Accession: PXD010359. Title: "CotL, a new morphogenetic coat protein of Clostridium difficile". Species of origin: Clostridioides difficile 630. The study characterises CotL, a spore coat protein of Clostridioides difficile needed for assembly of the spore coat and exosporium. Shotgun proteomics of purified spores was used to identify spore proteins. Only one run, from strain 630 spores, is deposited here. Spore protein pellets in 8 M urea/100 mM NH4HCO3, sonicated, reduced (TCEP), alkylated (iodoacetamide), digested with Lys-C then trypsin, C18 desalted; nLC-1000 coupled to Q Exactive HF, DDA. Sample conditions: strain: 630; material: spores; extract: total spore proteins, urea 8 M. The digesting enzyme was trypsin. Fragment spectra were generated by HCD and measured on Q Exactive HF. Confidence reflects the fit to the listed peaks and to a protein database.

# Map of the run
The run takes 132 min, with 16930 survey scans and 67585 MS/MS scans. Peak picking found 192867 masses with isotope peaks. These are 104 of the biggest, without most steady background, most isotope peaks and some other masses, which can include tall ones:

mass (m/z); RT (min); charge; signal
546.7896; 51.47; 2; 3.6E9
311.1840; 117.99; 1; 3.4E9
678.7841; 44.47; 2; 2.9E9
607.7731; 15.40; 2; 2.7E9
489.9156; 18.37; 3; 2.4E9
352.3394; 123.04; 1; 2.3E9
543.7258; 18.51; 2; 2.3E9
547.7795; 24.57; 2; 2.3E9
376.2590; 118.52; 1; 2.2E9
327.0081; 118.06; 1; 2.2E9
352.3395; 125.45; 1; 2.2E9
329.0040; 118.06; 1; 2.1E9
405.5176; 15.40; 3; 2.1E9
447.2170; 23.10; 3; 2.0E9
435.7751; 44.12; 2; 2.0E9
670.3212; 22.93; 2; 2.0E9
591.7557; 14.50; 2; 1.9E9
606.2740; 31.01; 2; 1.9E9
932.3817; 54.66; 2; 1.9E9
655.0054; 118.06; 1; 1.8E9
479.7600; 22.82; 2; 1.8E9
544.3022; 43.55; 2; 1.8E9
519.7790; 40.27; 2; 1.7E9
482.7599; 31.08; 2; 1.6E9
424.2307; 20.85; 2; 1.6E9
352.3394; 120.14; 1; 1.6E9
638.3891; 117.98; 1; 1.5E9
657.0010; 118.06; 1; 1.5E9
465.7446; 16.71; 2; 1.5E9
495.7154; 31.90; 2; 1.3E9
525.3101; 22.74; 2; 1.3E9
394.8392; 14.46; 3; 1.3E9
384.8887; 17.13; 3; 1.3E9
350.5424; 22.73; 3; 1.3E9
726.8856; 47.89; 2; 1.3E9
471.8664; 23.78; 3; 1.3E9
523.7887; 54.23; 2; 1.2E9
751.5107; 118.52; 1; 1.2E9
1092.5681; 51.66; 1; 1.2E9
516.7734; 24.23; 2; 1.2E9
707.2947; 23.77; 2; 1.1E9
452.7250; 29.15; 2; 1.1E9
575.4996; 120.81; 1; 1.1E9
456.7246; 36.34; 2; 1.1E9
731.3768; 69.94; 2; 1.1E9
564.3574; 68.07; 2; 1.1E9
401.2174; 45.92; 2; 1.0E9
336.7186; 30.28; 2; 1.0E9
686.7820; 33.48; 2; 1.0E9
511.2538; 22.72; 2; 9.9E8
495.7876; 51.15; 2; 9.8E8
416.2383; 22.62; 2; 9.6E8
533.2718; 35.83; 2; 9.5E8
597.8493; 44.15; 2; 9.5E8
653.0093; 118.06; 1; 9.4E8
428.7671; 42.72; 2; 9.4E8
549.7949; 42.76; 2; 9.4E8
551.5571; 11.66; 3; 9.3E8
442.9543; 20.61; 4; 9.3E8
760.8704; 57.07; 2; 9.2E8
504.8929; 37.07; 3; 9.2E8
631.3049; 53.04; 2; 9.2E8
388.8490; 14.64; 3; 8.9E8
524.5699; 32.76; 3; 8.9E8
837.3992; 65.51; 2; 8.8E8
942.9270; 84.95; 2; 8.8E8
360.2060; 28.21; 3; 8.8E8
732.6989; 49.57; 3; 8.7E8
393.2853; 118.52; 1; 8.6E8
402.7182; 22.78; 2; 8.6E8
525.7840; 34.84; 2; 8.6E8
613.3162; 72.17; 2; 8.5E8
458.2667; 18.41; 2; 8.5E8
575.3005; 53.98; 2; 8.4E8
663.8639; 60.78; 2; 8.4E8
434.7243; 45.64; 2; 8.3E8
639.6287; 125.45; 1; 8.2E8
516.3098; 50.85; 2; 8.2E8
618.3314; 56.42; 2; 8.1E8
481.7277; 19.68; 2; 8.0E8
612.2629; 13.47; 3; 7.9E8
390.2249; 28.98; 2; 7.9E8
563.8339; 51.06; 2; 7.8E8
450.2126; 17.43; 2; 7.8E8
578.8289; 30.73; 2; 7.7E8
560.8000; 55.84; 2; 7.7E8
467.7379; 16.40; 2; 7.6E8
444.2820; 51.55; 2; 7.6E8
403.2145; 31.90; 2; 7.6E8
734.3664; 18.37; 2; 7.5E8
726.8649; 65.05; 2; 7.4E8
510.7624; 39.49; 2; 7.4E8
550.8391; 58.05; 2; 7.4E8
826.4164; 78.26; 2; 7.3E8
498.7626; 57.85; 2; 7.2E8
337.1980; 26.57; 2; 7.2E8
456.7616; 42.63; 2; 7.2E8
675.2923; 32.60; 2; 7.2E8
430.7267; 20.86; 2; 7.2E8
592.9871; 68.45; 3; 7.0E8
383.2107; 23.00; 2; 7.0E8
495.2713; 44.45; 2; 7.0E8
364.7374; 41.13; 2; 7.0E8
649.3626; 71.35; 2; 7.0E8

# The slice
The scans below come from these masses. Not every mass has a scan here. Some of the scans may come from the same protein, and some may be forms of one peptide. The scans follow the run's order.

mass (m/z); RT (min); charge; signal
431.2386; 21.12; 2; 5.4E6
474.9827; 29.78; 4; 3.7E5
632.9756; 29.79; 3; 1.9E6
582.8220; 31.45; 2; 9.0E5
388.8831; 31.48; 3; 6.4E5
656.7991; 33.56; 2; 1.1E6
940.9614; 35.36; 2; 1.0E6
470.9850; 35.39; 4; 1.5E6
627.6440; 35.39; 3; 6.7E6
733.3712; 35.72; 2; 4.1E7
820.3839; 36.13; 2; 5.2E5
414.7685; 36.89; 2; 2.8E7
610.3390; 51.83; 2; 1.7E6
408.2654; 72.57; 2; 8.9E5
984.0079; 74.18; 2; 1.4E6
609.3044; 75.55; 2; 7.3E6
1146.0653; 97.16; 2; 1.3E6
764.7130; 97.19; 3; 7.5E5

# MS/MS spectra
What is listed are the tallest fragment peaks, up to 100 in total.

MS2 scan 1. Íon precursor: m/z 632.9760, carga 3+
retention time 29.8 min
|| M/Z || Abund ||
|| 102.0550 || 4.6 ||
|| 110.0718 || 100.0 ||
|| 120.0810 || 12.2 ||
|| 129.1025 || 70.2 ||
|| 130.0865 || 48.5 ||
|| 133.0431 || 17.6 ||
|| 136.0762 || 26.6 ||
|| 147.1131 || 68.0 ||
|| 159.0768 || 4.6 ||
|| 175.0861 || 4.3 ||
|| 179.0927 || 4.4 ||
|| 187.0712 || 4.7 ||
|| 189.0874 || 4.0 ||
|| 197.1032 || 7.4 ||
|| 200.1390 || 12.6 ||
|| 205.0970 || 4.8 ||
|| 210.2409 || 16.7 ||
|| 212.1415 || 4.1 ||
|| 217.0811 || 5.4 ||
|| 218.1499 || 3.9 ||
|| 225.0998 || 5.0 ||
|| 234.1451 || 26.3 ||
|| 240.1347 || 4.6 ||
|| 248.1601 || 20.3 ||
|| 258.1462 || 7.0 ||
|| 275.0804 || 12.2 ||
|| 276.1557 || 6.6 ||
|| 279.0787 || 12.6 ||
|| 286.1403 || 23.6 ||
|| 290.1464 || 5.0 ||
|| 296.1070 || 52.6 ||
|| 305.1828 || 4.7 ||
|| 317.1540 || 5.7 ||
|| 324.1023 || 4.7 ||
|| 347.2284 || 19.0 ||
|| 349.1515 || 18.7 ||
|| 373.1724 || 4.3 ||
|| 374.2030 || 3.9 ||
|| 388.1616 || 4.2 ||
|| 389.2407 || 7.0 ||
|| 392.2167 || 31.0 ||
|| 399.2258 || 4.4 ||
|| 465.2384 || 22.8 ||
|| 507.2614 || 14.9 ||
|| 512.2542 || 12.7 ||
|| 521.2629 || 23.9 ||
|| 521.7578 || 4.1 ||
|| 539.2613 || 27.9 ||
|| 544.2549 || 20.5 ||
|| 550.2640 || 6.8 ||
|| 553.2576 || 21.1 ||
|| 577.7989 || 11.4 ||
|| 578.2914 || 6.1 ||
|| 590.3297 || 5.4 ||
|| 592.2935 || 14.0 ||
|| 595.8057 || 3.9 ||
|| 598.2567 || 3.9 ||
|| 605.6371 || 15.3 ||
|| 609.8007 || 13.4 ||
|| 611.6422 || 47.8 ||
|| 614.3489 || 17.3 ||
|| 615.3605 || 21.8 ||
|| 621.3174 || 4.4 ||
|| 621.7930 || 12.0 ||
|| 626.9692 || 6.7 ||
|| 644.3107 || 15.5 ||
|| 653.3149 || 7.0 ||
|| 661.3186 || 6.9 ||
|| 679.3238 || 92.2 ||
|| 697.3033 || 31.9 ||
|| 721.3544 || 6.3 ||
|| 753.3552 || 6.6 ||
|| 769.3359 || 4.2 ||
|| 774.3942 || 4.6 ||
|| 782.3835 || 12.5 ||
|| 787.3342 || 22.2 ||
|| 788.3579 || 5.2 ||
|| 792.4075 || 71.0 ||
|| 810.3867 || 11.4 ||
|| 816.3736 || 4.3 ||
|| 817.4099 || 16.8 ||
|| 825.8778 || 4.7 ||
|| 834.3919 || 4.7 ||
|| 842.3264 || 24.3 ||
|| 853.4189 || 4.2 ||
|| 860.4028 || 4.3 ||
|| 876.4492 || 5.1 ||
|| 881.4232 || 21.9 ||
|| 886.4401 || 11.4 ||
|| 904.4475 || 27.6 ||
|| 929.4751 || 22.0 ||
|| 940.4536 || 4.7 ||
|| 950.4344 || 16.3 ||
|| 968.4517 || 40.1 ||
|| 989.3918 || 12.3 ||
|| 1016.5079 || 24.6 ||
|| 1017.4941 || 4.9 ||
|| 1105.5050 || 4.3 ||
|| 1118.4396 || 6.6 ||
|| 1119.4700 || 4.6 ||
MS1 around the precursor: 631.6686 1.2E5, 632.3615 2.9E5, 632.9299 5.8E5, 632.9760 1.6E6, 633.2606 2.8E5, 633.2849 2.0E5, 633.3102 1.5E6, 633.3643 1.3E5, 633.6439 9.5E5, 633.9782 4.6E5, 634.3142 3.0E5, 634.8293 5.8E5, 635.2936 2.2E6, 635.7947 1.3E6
Best match: TREYM(ox)IASHLSAESGTK [high]
From: Nicotinate-nucleotide--dimethylbenzimidazole phosphoribosyltransferase (cobT, Q180T6)
Peak labels: imm. E (102.0550); imm. H (110.0718); y1-18 (129.1025); y1-17 (130.0865); imm. Y (136.0762); y1 (147.1131); int AS (159.0768); int ES-28 (189.0874); int SH-28 (197.1032); int ES (217.0811); int SH (225.0998); y2 (248.1601); y3 (305.1828); b5^2+ (349.1515); y4-18 (374.2030); y4 (392.2167); y9^2+ (465.2384); y5 (521.2629); b9-18^2+ (544.2549); b4 (550.2640); b9^2+ (553.2576); y6 (592.2935); b10^2+ (609.8007); precursor-64^3+ (611.6422); precursor-18^3+ (626.9692); b11-18^2+ (644.3107); b11^2+ (653.3149); y7-18 (661.3186); y7 (679.3238); b5 (697.3033); b13^2+ (753.3552); y8-18 (774.3942); a6 (782.3835); b14-17^2+ (788.3579); y8 (792.4075); b6 (810.3867); b15-18^2+ (816.3736); a7 (853.4189); b7 (881.4232); b8-64 (904.4475); y9 (929.4751); a8 (940.4536); b8-18 (950.4344); b8 (968.4517); y10 (1016.5079); b9 (1105.5050)

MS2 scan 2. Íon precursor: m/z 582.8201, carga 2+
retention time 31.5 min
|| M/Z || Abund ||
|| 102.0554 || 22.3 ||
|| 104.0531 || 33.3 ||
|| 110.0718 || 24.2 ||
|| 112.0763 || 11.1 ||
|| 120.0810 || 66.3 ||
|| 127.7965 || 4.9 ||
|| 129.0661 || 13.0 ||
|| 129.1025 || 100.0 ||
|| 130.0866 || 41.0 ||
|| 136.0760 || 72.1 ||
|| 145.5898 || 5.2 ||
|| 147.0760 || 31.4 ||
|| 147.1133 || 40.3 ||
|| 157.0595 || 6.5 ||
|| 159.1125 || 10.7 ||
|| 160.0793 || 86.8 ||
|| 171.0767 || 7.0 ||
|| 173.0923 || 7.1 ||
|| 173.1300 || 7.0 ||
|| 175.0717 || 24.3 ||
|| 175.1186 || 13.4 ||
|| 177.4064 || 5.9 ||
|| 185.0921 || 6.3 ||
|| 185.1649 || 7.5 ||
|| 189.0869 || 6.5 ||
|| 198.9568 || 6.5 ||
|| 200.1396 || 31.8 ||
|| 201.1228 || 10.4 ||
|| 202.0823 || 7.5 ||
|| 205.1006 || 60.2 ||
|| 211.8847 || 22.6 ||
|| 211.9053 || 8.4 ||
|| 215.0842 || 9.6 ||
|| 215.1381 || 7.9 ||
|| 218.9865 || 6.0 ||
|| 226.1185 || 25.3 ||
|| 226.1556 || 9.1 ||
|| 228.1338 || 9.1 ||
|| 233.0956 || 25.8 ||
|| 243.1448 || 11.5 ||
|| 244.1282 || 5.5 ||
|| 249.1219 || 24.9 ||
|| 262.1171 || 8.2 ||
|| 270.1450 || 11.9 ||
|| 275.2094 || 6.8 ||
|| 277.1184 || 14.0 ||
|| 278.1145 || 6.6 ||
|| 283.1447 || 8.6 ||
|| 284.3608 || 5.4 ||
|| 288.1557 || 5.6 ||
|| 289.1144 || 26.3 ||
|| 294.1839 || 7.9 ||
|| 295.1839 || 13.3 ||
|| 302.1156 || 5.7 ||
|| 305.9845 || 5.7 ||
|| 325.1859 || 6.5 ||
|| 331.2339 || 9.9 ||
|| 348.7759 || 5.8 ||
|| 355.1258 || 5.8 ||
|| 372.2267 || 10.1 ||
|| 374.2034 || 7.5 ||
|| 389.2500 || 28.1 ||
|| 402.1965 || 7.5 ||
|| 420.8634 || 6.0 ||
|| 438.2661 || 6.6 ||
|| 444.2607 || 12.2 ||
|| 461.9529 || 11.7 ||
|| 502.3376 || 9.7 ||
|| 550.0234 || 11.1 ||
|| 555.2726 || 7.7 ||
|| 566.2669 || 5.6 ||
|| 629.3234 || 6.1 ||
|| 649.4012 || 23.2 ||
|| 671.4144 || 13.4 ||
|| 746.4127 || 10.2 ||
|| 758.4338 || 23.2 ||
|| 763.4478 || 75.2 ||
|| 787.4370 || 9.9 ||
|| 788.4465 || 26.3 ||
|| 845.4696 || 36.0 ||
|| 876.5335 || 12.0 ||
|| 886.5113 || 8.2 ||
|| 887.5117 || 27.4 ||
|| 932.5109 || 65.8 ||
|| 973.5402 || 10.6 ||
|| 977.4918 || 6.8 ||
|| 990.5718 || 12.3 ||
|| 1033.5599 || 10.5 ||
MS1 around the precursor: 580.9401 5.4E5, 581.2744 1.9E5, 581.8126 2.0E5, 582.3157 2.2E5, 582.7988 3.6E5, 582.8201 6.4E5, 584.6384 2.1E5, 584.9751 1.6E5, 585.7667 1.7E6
Best match: SSNLNFINKK [high]
From: K/Mg/Cd/Cu/Zn/Na/Ca/Na/H-transporting P-type ATPase (CD630_03130, Q18D50)
Peak labels: imm. F (120.0810); y1-18 (129.1025); y1-17 (130.0866); a2 (147.0760); y1 (147.1133); b2-18 (157.0595); b2 (175.0717); y2 (275.2094); b3 (289.1144); y3-17 (372.2267); a4 (374.2034); y3 (389.2500); b4 (402.1965); y4 (502.3376); y5 (649.4012); y6-17 (746.4127); y6 (763.4478); y7 (876.5335); y8-17 (973.5402); y8 (990.5718)

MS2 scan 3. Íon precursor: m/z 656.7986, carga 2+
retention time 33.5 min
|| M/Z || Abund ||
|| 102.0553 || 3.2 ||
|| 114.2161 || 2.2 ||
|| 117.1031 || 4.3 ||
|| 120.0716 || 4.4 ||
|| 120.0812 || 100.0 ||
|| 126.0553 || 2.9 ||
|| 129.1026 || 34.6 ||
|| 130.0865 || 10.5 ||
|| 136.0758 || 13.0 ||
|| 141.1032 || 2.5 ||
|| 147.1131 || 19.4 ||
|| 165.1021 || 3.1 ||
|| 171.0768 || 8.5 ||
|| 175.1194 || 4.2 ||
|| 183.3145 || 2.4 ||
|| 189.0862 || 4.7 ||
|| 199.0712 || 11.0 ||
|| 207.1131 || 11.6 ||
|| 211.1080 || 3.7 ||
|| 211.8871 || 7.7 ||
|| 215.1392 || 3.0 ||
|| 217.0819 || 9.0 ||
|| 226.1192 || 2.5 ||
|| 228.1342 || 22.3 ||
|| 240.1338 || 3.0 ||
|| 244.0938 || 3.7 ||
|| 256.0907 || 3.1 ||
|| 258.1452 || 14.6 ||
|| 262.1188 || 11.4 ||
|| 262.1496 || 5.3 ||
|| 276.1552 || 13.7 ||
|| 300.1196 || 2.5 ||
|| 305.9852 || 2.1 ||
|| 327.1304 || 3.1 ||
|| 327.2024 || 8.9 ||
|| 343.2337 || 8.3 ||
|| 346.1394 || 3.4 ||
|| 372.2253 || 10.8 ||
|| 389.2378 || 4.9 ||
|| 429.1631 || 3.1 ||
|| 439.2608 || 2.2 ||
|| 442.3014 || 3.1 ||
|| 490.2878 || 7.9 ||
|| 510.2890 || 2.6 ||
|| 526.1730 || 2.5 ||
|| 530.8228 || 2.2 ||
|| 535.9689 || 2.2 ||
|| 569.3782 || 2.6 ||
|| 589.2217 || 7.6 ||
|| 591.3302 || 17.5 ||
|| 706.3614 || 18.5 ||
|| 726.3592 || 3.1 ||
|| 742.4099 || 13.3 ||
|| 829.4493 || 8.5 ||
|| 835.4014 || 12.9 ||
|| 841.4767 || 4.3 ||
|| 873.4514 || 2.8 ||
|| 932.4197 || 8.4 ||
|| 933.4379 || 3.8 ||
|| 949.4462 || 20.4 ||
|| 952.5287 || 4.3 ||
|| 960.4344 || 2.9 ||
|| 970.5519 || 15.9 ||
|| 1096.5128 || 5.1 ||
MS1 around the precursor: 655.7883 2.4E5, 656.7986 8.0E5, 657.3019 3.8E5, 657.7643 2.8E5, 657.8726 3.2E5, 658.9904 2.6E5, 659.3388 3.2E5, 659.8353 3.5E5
Best match: ESFNEDTTIEK [high]
From: K/Mg/Cd/Cu/Zn/Na/Ca/Na/H-transporting P-type ATPase (CD630_03130, Q18D50)
Peak labels: a1 (102.0553); imm. F (120.0812); y1-18 (129.1026); y1-17 (130.0865); y1 (147.1131); a2 (189.0862); b2-18 (199.0712); int TI (215.1392); b2 (217.0819); int NE (244.0938); y2-18 (258.1452); int FN (262.1188); y2 (276.1552); b3-18 (346.1394); y3 (389.2378); y4 (490.2878); b5-18 (589.2217); y5 (591.3302); y6 (706.3614); y7 (835.4014); y8-17 (932.4197); y8 (949.4462); y9 (1096.5128)

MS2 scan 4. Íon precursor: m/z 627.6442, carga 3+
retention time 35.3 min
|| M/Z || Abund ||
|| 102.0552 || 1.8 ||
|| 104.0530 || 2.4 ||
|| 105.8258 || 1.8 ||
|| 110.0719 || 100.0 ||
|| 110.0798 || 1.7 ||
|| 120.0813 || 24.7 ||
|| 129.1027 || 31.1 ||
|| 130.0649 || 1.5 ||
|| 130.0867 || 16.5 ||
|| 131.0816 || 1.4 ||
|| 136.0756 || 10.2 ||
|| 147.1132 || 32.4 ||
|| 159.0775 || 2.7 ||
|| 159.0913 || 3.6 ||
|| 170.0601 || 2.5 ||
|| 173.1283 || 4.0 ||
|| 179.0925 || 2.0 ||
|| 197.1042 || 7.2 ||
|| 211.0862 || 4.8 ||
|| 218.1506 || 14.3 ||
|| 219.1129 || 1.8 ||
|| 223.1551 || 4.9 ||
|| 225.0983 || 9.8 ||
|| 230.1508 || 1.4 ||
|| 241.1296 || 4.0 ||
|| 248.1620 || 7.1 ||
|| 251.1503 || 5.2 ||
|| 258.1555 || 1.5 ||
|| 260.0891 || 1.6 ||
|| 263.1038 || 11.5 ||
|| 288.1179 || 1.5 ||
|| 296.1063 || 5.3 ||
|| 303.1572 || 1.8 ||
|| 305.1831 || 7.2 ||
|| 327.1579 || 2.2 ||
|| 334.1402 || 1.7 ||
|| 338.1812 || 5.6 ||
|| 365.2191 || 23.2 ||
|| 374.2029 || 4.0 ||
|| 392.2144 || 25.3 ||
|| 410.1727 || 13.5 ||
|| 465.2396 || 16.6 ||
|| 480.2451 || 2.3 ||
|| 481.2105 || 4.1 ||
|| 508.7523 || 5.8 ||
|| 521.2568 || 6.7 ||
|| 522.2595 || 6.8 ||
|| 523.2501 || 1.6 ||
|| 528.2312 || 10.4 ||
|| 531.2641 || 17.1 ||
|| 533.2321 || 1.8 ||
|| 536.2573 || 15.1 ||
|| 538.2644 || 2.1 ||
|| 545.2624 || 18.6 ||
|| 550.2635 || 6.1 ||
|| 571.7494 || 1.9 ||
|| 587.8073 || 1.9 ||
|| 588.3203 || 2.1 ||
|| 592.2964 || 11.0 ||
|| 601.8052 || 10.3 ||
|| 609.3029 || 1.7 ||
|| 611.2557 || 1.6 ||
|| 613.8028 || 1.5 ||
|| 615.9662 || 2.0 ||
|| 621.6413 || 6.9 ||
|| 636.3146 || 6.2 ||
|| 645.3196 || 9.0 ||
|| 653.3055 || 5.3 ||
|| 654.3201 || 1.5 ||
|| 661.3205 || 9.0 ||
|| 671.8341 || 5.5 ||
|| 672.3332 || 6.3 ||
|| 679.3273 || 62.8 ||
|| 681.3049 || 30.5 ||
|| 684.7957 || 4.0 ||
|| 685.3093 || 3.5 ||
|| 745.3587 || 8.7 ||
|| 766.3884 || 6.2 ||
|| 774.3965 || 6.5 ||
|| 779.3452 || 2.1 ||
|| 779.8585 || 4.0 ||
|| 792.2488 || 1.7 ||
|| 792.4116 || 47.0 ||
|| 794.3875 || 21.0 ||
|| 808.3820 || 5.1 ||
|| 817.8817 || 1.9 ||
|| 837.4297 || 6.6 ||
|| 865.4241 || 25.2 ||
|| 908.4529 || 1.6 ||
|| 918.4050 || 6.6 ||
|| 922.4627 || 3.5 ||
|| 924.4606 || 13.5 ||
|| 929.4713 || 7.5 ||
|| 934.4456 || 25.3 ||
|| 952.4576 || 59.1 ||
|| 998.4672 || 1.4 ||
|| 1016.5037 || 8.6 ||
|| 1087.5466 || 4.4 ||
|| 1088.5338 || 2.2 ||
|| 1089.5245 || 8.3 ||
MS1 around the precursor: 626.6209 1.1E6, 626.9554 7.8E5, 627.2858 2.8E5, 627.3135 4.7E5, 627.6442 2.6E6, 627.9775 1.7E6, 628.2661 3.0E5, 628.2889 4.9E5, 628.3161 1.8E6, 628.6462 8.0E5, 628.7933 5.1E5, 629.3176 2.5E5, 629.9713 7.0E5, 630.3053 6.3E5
Relative to scan 1, this peptide measures about 16.00 Da lighter. Recurring here: that scan's y4, y5, y6, y7, y8, y9, y9^2+ and y10. Shifted by that mass: scan 1's b5 to 681.3049, b6 to 794.3875, b7 to 865.4241, b8 to 952.4576, b9 to 1089.5245.
Best match: TREYMIASHLSAESGTK [high]
From: Nicotinate-nucleotide--dimethylbenzimidazole phosphoribosyltransferase (cobT, Q180T6)
Peak labels: imm. E (102.0552); imm. M (104.0530); imm. H (110.0719); y1-18 (129.1027); y1-17 (130.0867); int AS-28 (131.0816); imm. Y (136.0756); y1 (147.1132); int AS (159.0775); int SH-28 (197.1042); int HL-28 (223.1551); int SH (225.0983); y2-18 (230.1508); b2-17 (241.1296); y2 (248.1620); int HL (251.1503); b2 (258.1555); int SAE (288.1179); y3 (305.1831); int SHL (338.1812); y4-18 (374.2029); y4 (392.2144); y9^2+ (465.2396); y10^2+ (508.7523); y5 (521.2568); b4-17 (533.2321); b9-18^2+ (536.2573); b9^2+ (545.2624); b4 (550.2635); y6 (592.2964); b10^2+ (601.8052); precursor-18^3+ (621.6413); b11-18^2+ (636.3146); b11^2+ (645.3196); a5 (653.3055); y7-18 (661.3205); b12-18^2+ (671.8341); b12-18^2+ iso1 (672.3332); y7 (679.3273); b5 (681.3049); b13^2+ (745.3587); a6 (766.3884); y8-18 (774.3965); y8 (792.4116); b6 (794.3875); b15-18^2+ (808.3820); a7 (837.4297); b7 (865.4241); a8 (924.4606); y9 (929.4713); b8-18 (934.4456); b8 (952.4576); y10 (1016.5037); y11 (1087.5466); b9 (1089.5245)

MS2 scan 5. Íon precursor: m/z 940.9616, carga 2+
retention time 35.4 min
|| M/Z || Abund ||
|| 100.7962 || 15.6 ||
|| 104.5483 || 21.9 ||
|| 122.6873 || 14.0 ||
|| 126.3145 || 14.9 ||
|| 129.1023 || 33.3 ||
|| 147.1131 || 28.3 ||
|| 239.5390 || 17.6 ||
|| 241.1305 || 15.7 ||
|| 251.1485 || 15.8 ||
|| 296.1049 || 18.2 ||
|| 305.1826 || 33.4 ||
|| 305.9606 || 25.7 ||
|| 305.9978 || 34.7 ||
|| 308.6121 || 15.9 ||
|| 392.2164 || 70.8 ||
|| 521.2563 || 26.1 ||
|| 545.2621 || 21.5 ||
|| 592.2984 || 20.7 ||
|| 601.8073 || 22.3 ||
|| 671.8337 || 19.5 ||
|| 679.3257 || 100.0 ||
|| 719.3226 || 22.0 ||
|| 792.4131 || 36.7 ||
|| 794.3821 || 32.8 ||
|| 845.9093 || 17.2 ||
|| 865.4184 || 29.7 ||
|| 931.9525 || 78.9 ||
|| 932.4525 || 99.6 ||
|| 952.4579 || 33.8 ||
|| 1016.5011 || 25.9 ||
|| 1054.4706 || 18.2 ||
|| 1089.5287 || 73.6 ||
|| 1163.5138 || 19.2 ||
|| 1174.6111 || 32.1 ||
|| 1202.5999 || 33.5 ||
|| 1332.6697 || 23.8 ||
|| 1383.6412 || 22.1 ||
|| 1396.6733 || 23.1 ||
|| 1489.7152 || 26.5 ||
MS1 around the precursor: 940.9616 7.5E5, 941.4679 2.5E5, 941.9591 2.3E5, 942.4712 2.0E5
Same neutral mass as scan 4, in a different charge state and at about the same time. The peaks in common include that scan's y1, y3, y4, y5, y6, y7, y8 and y10.
Best match: TREYMIASHLSAESGTK [high]
From: Nicotinate-nucleotide--dimethylbenzimidazole phosphoribosyltransferase (cobT, Q180T6)
Peak labels: y1-18 (129.1023); y1 (147.1131); b2-17 (241.1305); int HL (251.1485); y3 (305.1826); y4 (392.2164); y5 (521.2563); b9^2+ (545.2621); y6 (592.2984); b10^2+ (601.8073); b12-18^2+ (671.8337); y7 (679.3257); y8 (792.4131); b6 (794.3821); b7 (865.4184); precursor-18^2+ (931.9525); precursor-17^2+ (932.4525); b8 (952.4579); y10 (1016.5011); b9 (1089.5287); a10 (1174.6111); b10 (1202.5999); b13 (1489.7152)

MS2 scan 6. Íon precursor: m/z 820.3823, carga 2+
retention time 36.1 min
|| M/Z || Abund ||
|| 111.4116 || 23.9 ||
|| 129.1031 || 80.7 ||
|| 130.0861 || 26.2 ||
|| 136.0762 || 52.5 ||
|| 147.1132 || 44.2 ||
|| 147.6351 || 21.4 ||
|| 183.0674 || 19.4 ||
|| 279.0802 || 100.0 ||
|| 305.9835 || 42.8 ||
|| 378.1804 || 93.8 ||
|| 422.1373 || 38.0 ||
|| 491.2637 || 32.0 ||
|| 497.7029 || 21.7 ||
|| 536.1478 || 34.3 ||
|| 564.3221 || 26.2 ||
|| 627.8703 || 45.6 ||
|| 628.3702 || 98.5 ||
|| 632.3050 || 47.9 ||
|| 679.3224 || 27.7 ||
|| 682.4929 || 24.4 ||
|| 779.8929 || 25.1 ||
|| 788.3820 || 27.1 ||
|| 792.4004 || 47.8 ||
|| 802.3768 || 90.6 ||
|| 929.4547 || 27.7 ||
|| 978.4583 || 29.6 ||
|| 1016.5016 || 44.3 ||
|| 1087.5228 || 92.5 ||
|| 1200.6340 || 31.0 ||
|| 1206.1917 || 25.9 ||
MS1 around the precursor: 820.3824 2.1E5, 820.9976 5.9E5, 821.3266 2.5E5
Compared with scan 1, this peptide measures about 257.16 Da lighter. Recurring here: scan 1's y1, y7, y8, y9 and y10.
Best match: EYM(ox)IASHLSAESGTK [fairly high]
From: Nicotinate-nucleotide--dimethylbenzimidazole phosphoribosyltransferase (cobT, Q180T6)
Peak labels: y1-18 (129.1031); y1-17 (130.0861); imm. Y (136.0762); y1 (147.1132); b3-18 (422.1373); y7 (679.3224); precursor-64^2+ (788.3820); y8 (792.4004); y9 (929.4547); y10 (1016.5016); y11 (1087.5228); y12 (1200.6340)

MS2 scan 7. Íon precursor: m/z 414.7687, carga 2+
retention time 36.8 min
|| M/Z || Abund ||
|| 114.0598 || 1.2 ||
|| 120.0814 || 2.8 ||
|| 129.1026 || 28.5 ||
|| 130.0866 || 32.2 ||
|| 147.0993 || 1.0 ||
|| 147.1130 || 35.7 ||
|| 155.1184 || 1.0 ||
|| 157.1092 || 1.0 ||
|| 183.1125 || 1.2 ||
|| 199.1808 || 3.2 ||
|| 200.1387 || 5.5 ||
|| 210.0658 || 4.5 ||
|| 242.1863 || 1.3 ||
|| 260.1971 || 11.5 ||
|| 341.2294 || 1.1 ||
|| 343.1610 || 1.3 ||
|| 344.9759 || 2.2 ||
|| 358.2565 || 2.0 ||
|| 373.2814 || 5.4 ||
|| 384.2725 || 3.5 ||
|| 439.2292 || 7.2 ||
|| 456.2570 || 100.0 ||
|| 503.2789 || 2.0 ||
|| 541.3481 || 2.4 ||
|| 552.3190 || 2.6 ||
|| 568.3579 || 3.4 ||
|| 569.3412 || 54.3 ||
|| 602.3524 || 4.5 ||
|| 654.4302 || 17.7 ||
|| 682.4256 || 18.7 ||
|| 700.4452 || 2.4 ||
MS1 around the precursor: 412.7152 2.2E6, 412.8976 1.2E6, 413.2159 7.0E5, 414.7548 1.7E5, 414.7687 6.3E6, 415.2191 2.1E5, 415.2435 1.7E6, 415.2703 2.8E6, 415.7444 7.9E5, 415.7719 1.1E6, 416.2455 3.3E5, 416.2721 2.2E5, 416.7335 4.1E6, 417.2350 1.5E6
Best match: RALDILK [fairly high]
From: Nicotinate-nucleotide--dimethylbenzimidazole phosphoribosyltransferase (cobT, Q180T6)
Peak labels: y1-18 (129.1026); y1-17 (130.0866); y1 (147.1130); y2-18 (242.1863); y2 (260.1971); b3 (341.2294); y3 (373.2814); b4-17 (439.2292); b4 (456.2570); a5 (541.3481); b5-17 (552.3190); b5 (569.3412); a6 (654.4302); b6 (682.4256)

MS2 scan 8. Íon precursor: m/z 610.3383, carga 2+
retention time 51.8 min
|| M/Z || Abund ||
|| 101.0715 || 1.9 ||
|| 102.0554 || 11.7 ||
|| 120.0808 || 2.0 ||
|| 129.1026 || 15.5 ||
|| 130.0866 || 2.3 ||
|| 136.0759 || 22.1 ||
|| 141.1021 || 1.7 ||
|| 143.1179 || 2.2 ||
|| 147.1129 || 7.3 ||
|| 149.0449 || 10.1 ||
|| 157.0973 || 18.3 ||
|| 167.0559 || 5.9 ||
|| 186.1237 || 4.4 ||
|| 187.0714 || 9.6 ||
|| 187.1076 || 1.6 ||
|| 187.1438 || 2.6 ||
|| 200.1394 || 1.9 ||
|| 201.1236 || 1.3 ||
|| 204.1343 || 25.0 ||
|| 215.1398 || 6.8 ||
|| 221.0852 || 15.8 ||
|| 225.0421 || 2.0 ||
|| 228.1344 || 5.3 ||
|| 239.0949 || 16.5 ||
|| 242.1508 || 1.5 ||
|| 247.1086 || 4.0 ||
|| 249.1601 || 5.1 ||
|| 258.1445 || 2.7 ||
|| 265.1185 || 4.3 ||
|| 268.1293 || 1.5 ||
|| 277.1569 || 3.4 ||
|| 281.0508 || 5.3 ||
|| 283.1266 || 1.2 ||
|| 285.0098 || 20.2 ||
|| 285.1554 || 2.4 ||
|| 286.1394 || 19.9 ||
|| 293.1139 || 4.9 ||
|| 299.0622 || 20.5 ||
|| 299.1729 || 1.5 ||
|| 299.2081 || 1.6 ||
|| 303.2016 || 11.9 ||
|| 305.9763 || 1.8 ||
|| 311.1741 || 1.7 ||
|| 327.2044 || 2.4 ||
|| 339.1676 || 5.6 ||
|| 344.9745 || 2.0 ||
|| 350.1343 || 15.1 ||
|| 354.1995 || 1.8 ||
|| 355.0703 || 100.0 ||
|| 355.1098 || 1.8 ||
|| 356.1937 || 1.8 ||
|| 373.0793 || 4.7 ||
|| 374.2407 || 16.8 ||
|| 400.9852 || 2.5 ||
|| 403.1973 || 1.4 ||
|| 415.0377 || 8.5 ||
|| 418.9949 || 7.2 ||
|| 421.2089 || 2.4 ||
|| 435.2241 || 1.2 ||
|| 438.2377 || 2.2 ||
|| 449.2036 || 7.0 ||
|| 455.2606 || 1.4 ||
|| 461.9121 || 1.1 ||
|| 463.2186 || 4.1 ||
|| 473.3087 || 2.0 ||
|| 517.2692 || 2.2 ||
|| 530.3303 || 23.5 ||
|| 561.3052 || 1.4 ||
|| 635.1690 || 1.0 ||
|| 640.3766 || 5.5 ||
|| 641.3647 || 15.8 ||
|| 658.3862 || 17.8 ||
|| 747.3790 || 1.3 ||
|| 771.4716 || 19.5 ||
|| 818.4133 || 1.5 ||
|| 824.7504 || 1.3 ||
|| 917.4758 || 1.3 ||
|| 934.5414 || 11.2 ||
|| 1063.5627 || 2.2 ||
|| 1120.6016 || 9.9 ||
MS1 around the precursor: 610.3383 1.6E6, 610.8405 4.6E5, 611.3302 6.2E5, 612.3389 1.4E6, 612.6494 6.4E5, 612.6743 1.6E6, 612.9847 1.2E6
Best match: VGEYLQGVAVGK [high]
From: K/Mg/Cd/Cu/Zn/Na/Ca/Na/H-transporting P-type ATPase (CD630_03130, Q18D50)
Peak labels: imm. Q (101.0715); imm. E (102.0554); a2 (129.1026); y1-17 (130.0866); imm. Y (136.0759); y1 (147.1129); b2 (157.0973); y2-18 (186.1237); int GE (187.0714); y2-17 (187.1076); y2 (204.1343); int GVA (228.1344); int LQ (242.1508); int YL-28 (249.1601); a3 (258.1445); int EY-28 (265.1185); b3-18 (268.1293); int YL (277.1569); int QGV (285.1554); b3 (286.1394); int EY (293.1139); int LQG (299.1729); y3 (303.2016); int GVAV (327.2044); int GEY (350.1343); int QGVA (356.1937); y4 (374.2407); a4 (421.2089); b4 (449.2036); int GEYL (463.2186); y5 (473.3087); y6 (530.3303); y7-17 (641.3647); y7 (658.3862); y8 (771.4716); b9 (917.4758); y9 (934.5414); y11 (1120.6016)

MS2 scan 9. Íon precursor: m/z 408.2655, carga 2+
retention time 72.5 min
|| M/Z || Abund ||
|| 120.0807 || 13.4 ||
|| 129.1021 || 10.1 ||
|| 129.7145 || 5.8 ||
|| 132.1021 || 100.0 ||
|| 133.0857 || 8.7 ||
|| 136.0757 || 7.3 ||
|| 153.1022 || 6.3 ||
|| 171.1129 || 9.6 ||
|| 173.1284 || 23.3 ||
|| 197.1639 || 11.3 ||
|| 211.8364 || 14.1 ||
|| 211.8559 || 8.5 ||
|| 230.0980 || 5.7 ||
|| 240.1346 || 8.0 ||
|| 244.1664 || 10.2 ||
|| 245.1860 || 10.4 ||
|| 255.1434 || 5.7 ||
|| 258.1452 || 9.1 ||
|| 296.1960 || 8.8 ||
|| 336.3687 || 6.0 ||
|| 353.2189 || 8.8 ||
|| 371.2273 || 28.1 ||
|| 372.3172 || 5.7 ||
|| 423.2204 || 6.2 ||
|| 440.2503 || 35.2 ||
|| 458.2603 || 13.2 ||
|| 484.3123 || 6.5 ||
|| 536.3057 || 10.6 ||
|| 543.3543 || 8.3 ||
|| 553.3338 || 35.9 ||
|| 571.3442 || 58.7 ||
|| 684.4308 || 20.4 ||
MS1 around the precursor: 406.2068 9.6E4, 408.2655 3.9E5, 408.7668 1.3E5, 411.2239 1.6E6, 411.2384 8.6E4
Best match: KELISLI [medium] / KEILSLL [very low] / KEIISLL [very low] / KEILSII [very low]
The I/L forms fit the peaks equally well.
From: a variant or close relative of K/Mg/Cd/Cu/Zn/Na/Ca/Na/H-transporting P-type ATPase (CD630_03130, Q18D50)
Peak labels (top candidate): y1 (132.1021); b2-18 (240.1346); y2 (245.1860); b2 (258.1452); b3-18 (353.2189); b3 (371.2273); b4 (484.3123); a5 (543.3543); b5-18 (553.3338); b5 (571.3442); b6 (684.4308)

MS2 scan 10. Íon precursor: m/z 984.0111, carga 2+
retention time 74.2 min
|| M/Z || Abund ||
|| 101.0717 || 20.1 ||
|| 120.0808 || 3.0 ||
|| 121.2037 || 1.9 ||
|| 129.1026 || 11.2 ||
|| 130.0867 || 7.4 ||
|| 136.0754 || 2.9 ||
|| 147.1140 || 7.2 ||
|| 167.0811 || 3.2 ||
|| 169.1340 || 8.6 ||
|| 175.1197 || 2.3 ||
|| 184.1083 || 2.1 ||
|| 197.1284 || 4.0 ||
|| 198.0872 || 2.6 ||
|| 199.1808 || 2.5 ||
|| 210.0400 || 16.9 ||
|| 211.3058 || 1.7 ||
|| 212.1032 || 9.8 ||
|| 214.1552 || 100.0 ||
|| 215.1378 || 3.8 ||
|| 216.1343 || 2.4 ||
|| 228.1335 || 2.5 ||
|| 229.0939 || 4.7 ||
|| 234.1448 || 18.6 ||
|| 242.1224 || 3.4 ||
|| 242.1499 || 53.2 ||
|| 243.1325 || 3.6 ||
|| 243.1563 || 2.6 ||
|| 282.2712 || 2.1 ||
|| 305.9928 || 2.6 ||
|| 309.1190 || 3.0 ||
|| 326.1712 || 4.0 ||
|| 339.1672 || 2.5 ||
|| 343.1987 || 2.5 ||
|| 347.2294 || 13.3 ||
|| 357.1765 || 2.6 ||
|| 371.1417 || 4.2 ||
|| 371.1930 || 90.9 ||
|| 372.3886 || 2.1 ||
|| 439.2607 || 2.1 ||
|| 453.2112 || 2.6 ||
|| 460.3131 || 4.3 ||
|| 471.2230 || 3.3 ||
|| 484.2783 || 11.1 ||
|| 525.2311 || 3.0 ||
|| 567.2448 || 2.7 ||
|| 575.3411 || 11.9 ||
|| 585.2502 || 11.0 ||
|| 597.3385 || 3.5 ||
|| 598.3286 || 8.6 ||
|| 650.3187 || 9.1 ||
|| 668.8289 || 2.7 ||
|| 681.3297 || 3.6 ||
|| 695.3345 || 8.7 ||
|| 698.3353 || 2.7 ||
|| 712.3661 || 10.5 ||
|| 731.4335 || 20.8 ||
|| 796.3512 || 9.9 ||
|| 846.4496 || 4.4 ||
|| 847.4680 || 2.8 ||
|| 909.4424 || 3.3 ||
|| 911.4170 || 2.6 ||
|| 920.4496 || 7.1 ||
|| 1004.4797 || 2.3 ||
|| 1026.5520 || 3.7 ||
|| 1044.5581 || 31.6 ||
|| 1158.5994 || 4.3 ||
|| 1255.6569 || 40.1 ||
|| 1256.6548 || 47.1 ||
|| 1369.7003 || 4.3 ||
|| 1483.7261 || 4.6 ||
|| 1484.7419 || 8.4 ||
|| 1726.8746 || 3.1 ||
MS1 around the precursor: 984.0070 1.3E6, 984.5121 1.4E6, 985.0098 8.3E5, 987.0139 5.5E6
Best match: (cam)-AIEINNPNPTDGVDILSK [medium]
From: Nicotinate-nucleotide--dimethylbenzimidazole phosphoribosyltransferase (cobT, Q180T6), if the peptide is right
Peak labels: a1 (101.0717); y1-18 (129.1026); y1-17 (130.0867); y1 (147.1140); int NP-28 (184.1083); int NP (212.1032); a2 (214.1552); int IE-28 (215.1378); y2-18 (216.1343); int IN (228.1335); int NN (229.0939); y2 (234.1448); b2 (242.1499); int IE (243.1325); int EIN-18 (339.1672); a3 (343.1987); y3 (347.2294); int EIN (357.1765); b3 (371.1930); y4 (460.3131); int EINN (471.2230); b4 (484.2783); int PNPTD (525.2311); y5 (575.3411); int PTDGVD (585.2502); b5 (598.3286); b6-17 (695.3345); b6 (712.3661); y7 (731.4335); y8 (846.4496); y10-18 (1026.5520); y10 (1044.5581); y11 (1158.5994); y12 (1255.6569); y12 iso1 (1256.6548); y13 (1369.7003); y14 (1483.7261)

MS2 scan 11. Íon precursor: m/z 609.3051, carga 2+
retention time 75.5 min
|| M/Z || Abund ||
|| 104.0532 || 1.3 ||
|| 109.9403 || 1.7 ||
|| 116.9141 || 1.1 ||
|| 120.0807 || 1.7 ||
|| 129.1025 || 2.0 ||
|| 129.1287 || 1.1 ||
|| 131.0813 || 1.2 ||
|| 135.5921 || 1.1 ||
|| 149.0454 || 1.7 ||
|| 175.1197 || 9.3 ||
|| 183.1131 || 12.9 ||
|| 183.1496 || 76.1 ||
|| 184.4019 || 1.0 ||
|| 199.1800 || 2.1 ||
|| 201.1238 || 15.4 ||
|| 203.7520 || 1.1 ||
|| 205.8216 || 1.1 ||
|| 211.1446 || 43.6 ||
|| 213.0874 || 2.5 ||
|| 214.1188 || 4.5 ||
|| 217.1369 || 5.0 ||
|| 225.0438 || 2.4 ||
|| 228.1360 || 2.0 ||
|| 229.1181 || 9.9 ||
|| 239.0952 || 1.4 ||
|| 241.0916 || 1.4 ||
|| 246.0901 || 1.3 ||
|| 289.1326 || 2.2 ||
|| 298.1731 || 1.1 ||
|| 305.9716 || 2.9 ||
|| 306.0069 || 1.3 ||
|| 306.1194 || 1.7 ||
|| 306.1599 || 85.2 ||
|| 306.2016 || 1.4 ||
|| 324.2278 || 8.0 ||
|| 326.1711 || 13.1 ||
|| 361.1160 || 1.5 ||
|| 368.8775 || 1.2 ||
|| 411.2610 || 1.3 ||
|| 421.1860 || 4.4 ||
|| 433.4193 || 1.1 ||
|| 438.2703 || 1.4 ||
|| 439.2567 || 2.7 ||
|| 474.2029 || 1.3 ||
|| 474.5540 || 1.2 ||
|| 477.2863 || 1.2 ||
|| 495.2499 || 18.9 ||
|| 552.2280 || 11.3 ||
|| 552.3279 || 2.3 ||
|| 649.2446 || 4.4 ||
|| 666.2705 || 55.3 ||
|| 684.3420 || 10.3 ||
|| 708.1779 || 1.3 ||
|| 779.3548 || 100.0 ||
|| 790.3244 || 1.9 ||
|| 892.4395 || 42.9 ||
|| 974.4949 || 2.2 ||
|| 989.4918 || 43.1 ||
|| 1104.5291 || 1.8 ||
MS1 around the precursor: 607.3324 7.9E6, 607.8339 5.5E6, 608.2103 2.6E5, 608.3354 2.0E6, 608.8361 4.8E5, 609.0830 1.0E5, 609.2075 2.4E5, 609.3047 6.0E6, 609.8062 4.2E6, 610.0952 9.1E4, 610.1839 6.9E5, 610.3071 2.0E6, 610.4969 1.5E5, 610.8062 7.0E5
Best match: LDPLLNMDMR [high]
From: Nicotinate-nucleotide--dimethylbenzimidazole phosphoribosyltransferase (cobT, Q180T6)
Peak labels: imm. M (104.0532); y1 (175.1197); int PL-28 (183.1496); a2 (201.1238); int PL (211.1446); int DP (213.0874); int LN (228.1360); b2 (229.1181); int NM (246.0901); y2-17 (289.1326); a3 (298.1731); y2 (306.1599); int PLL (324.2278); b3 (326.1711); int NMD (361.1160); a4 (411.2610); y3 (421.1860); int PLLN (438.2703); b4 (439.2567); int LNMD (474.2029); y8^2+ (495.2499); y4 (552.2280); y5-17 (649.2446); y5 (666.2705); int PLLNMD (684.3420); y6 (779.3548); y7 (892.4395); y8 (989.4918); y9 (1104.5291)

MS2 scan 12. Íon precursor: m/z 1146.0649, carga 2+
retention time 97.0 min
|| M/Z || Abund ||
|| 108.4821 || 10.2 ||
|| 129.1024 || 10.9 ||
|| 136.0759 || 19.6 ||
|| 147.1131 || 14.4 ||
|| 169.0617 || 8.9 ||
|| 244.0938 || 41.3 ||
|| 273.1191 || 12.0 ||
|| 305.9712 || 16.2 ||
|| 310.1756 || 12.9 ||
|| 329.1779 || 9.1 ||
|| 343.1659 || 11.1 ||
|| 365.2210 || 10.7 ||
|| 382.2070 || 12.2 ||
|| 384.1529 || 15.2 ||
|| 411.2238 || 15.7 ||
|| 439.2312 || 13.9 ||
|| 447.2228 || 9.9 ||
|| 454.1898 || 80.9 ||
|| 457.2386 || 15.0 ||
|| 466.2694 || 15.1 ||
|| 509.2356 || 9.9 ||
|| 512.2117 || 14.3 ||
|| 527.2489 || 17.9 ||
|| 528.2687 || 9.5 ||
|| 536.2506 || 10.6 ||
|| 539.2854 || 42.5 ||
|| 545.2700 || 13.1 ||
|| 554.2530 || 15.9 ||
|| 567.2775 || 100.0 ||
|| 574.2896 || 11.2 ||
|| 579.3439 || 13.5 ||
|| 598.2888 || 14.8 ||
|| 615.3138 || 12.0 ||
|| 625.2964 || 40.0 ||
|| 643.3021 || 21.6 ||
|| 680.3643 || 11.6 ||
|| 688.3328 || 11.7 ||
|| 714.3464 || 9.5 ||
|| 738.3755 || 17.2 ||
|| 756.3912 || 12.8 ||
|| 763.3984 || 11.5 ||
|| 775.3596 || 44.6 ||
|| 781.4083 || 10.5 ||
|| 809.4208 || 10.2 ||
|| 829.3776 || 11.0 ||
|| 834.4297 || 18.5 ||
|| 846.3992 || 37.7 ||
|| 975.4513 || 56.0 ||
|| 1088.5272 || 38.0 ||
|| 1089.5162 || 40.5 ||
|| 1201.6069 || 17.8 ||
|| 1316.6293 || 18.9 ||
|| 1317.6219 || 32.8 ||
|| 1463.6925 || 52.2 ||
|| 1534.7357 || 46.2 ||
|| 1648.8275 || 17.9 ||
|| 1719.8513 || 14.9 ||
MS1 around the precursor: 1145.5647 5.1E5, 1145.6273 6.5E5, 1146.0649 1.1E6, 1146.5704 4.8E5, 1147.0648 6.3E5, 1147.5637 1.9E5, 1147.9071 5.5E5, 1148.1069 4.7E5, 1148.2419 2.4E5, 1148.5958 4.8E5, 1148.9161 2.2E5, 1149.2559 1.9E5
Best match: LGEGSGAALAFDIIEASNYTYK at M+1 [high]
From: Nicotinate-nucleotide--dimethylbenzimidazole phosphoribosyltransferase (cobT, Q180T6)
Peak labels: y1-18 (129.1024); imm. Y (136.0759); y1 (147.1131); int GEG (244.0938); int ASN (273.1191); y2 (310.1756); y3 (411.2238); int LAFD (447.2228); b7-18 (554.2530); y4 (574.2896); b8-18 (625.2964); b8 (643.3021); y5 (688.3328); b9-18 (738.3755); b9 (756.3912); y6 (775.3596); b10-18 (809.4208); y7-17 (829.3776); y7 (846.3992); y8 (975.4513); y9 (1088.5272); b12 (1089.5162); y10 (1201.6069); y11 (1316.6293); y11 iso1 (1317.6219); y12 (1463.6925); y13 (1534.7357)

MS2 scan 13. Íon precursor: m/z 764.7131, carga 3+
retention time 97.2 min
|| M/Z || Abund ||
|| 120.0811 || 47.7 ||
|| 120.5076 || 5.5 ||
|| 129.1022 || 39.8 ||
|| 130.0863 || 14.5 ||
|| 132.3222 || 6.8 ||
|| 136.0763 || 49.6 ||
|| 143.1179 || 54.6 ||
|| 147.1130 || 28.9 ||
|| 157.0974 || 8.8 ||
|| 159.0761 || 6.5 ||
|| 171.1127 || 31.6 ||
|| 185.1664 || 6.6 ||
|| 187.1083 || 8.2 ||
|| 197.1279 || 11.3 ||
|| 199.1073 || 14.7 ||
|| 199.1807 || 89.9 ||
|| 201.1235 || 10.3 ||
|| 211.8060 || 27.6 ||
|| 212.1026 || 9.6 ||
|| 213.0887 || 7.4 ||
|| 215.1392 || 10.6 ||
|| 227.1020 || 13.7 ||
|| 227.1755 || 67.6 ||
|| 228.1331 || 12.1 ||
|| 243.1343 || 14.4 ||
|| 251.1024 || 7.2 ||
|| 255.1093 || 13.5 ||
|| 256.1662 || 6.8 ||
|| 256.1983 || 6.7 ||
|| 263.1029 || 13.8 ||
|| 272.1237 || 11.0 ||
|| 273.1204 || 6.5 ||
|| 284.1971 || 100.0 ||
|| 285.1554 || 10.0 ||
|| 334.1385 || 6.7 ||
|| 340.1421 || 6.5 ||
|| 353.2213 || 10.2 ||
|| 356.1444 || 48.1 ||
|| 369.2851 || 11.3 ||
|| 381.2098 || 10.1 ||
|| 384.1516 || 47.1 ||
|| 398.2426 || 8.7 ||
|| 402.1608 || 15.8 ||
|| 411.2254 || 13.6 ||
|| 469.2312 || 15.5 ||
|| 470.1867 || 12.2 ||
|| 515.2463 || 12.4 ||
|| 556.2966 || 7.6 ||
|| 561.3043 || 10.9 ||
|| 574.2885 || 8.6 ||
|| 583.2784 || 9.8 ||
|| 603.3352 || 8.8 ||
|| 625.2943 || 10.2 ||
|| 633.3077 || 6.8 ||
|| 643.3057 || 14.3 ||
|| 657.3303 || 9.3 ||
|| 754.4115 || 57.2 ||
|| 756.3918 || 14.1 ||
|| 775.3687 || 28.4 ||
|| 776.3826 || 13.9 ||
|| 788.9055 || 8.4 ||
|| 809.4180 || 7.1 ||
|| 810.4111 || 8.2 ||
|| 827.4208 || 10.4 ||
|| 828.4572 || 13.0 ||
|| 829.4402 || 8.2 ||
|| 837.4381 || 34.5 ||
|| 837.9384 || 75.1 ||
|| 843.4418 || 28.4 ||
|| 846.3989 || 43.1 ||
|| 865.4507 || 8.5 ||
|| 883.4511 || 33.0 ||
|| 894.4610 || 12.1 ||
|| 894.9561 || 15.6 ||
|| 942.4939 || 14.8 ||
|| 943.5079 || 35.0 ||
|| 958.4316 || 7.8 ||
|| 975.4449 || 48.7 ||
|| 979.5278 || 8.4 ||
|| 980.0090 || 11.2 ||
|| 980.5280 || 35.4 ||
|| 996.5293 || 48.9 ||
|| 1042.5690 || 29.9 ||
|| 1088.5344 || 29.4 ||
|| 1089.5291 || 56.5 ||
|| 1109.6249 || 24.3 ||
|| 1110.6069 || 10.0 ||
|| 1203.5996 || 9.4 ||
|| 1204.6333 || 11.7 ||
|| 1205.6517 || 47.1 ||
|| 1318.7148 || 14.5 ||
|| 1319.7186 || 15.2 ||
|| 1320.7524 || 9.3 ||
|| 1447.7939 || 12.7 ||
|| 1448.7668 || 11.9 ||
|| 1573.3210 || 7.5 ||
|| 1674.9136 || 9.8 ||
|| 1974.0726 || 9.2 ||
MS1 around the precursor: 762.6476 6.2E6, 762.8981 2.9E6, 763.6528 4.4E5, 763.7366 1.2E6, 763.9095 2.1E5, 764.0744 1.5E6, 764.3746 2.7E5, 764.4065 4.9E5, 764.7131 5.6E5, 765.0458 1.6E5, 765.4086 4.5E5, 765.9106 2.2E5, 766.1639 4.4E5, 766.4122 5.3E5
Best match: LGEGSGAALAFDIIEASNYTYK at M+2 [high]
From: Nicotinate-nucleotide--dimethylbenzimidazole phosphoribosyltransferase (cobT, Q180T6)
Peak labels: imm. F (120.0811); y1-18 (129.1022); y1-17 (130.0863); imm. Y (136.0763); a2 (143.1179); y1 (147.1130); b2 (171.1127); int ASN-18 (255.1093); int AAL (256.1662); int ASN (273.1204); int AFD (334.1385); int EASN (402.1608); y3 (411.2254); y4 (574.2885); b8-18 (625.2943); b8 (643.3057); b9 (756.3918); y6 (775.3687); b10-18 (809.4180); b10 (827.4208); y7 (846.3989); y8-17 (958.4316); y8 (975.4449); y9 (1088.5344); b12 (1089.5291)

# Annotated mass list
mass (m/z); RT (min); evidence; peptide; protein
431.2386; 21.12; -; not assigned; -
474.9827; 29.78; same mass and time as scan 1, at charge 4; TREYM(ox)IASHLSAESGTK; cobT
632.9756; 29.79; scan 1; TREYM(ox)IASHLSAESGTK; cobT
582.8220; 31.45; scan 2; SSNLNFINKK; K/Mg/Cd/Cu/Zn/Na/Ca/Na/H-transporting P-type ATPase (Q18D50)
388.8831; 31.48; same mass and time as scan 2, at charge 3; SSNLNFINKK; K/Mg/Cd/Cu/Zn/Na/Ca/Na/H-transporting P-type ATPase (Q18D50)
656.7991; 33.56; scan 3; ESFNEDTTIEK; K/Mg/Cd/Cu/Zn/Na/Ca/Na/H-transporting P-type ATPase (Q18D50)
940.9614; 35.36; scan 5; TREYMIASHLSAESGTK; cobT
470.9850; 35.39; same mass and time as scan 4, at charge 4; TREYMIASHLSAESGTK; cobT
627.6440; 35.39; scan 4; TREYMIASHLSAESGTK; cobT
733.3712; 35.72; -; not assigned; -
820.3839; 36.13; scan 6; EYM(ox)IASHLSAESGTK; cobT
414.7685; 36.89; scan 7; RALDILK; cobT
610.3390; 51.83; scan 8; VGEYLQGVAVGK; K/Mg/Cd/Cu/Zn/Na/Ca/Na/H-transporting P-type ATPase (Q18D50)
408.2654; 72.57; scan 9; KELISLI (I or L uncertain); a variant or close relative of K/Mg/Cd/Cu/Zn/Na/Ca/Na/H-transporting P-type ATPase (Q18D50)
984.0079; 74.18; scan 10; (cam)-AIEINNPNPTDGVDILSK (uncertain); cobT, if the peptide is right
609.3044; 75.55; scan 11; LDPLLNMDMR; cobT
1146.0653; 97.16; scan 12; LGEGSGAALAFDIIEASNYTYK at M+1; cobT
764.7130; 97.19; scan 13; LGEGSGAALAFDIIEASNYTYK at M+2; cobT

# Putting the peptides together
- Scans 1, 4, 5, 6, 7, 11, 12 and 13: 5 peptides of Nicotinate-nucleotide--dimethylbenzimidazole phosphoribosyltransferase (cobT, Q180T6). These scans cover residues 281-336 of its 348 residues. Scan 10 may belong here too.
- Scans 2, 3, 8 and 9: 4 peptides of K/Mg/Cd/Cu/Zn/Na/Ca/Na/H-transporting P-type ATPase (CD630_03130, Q18D50) or of its close relatives.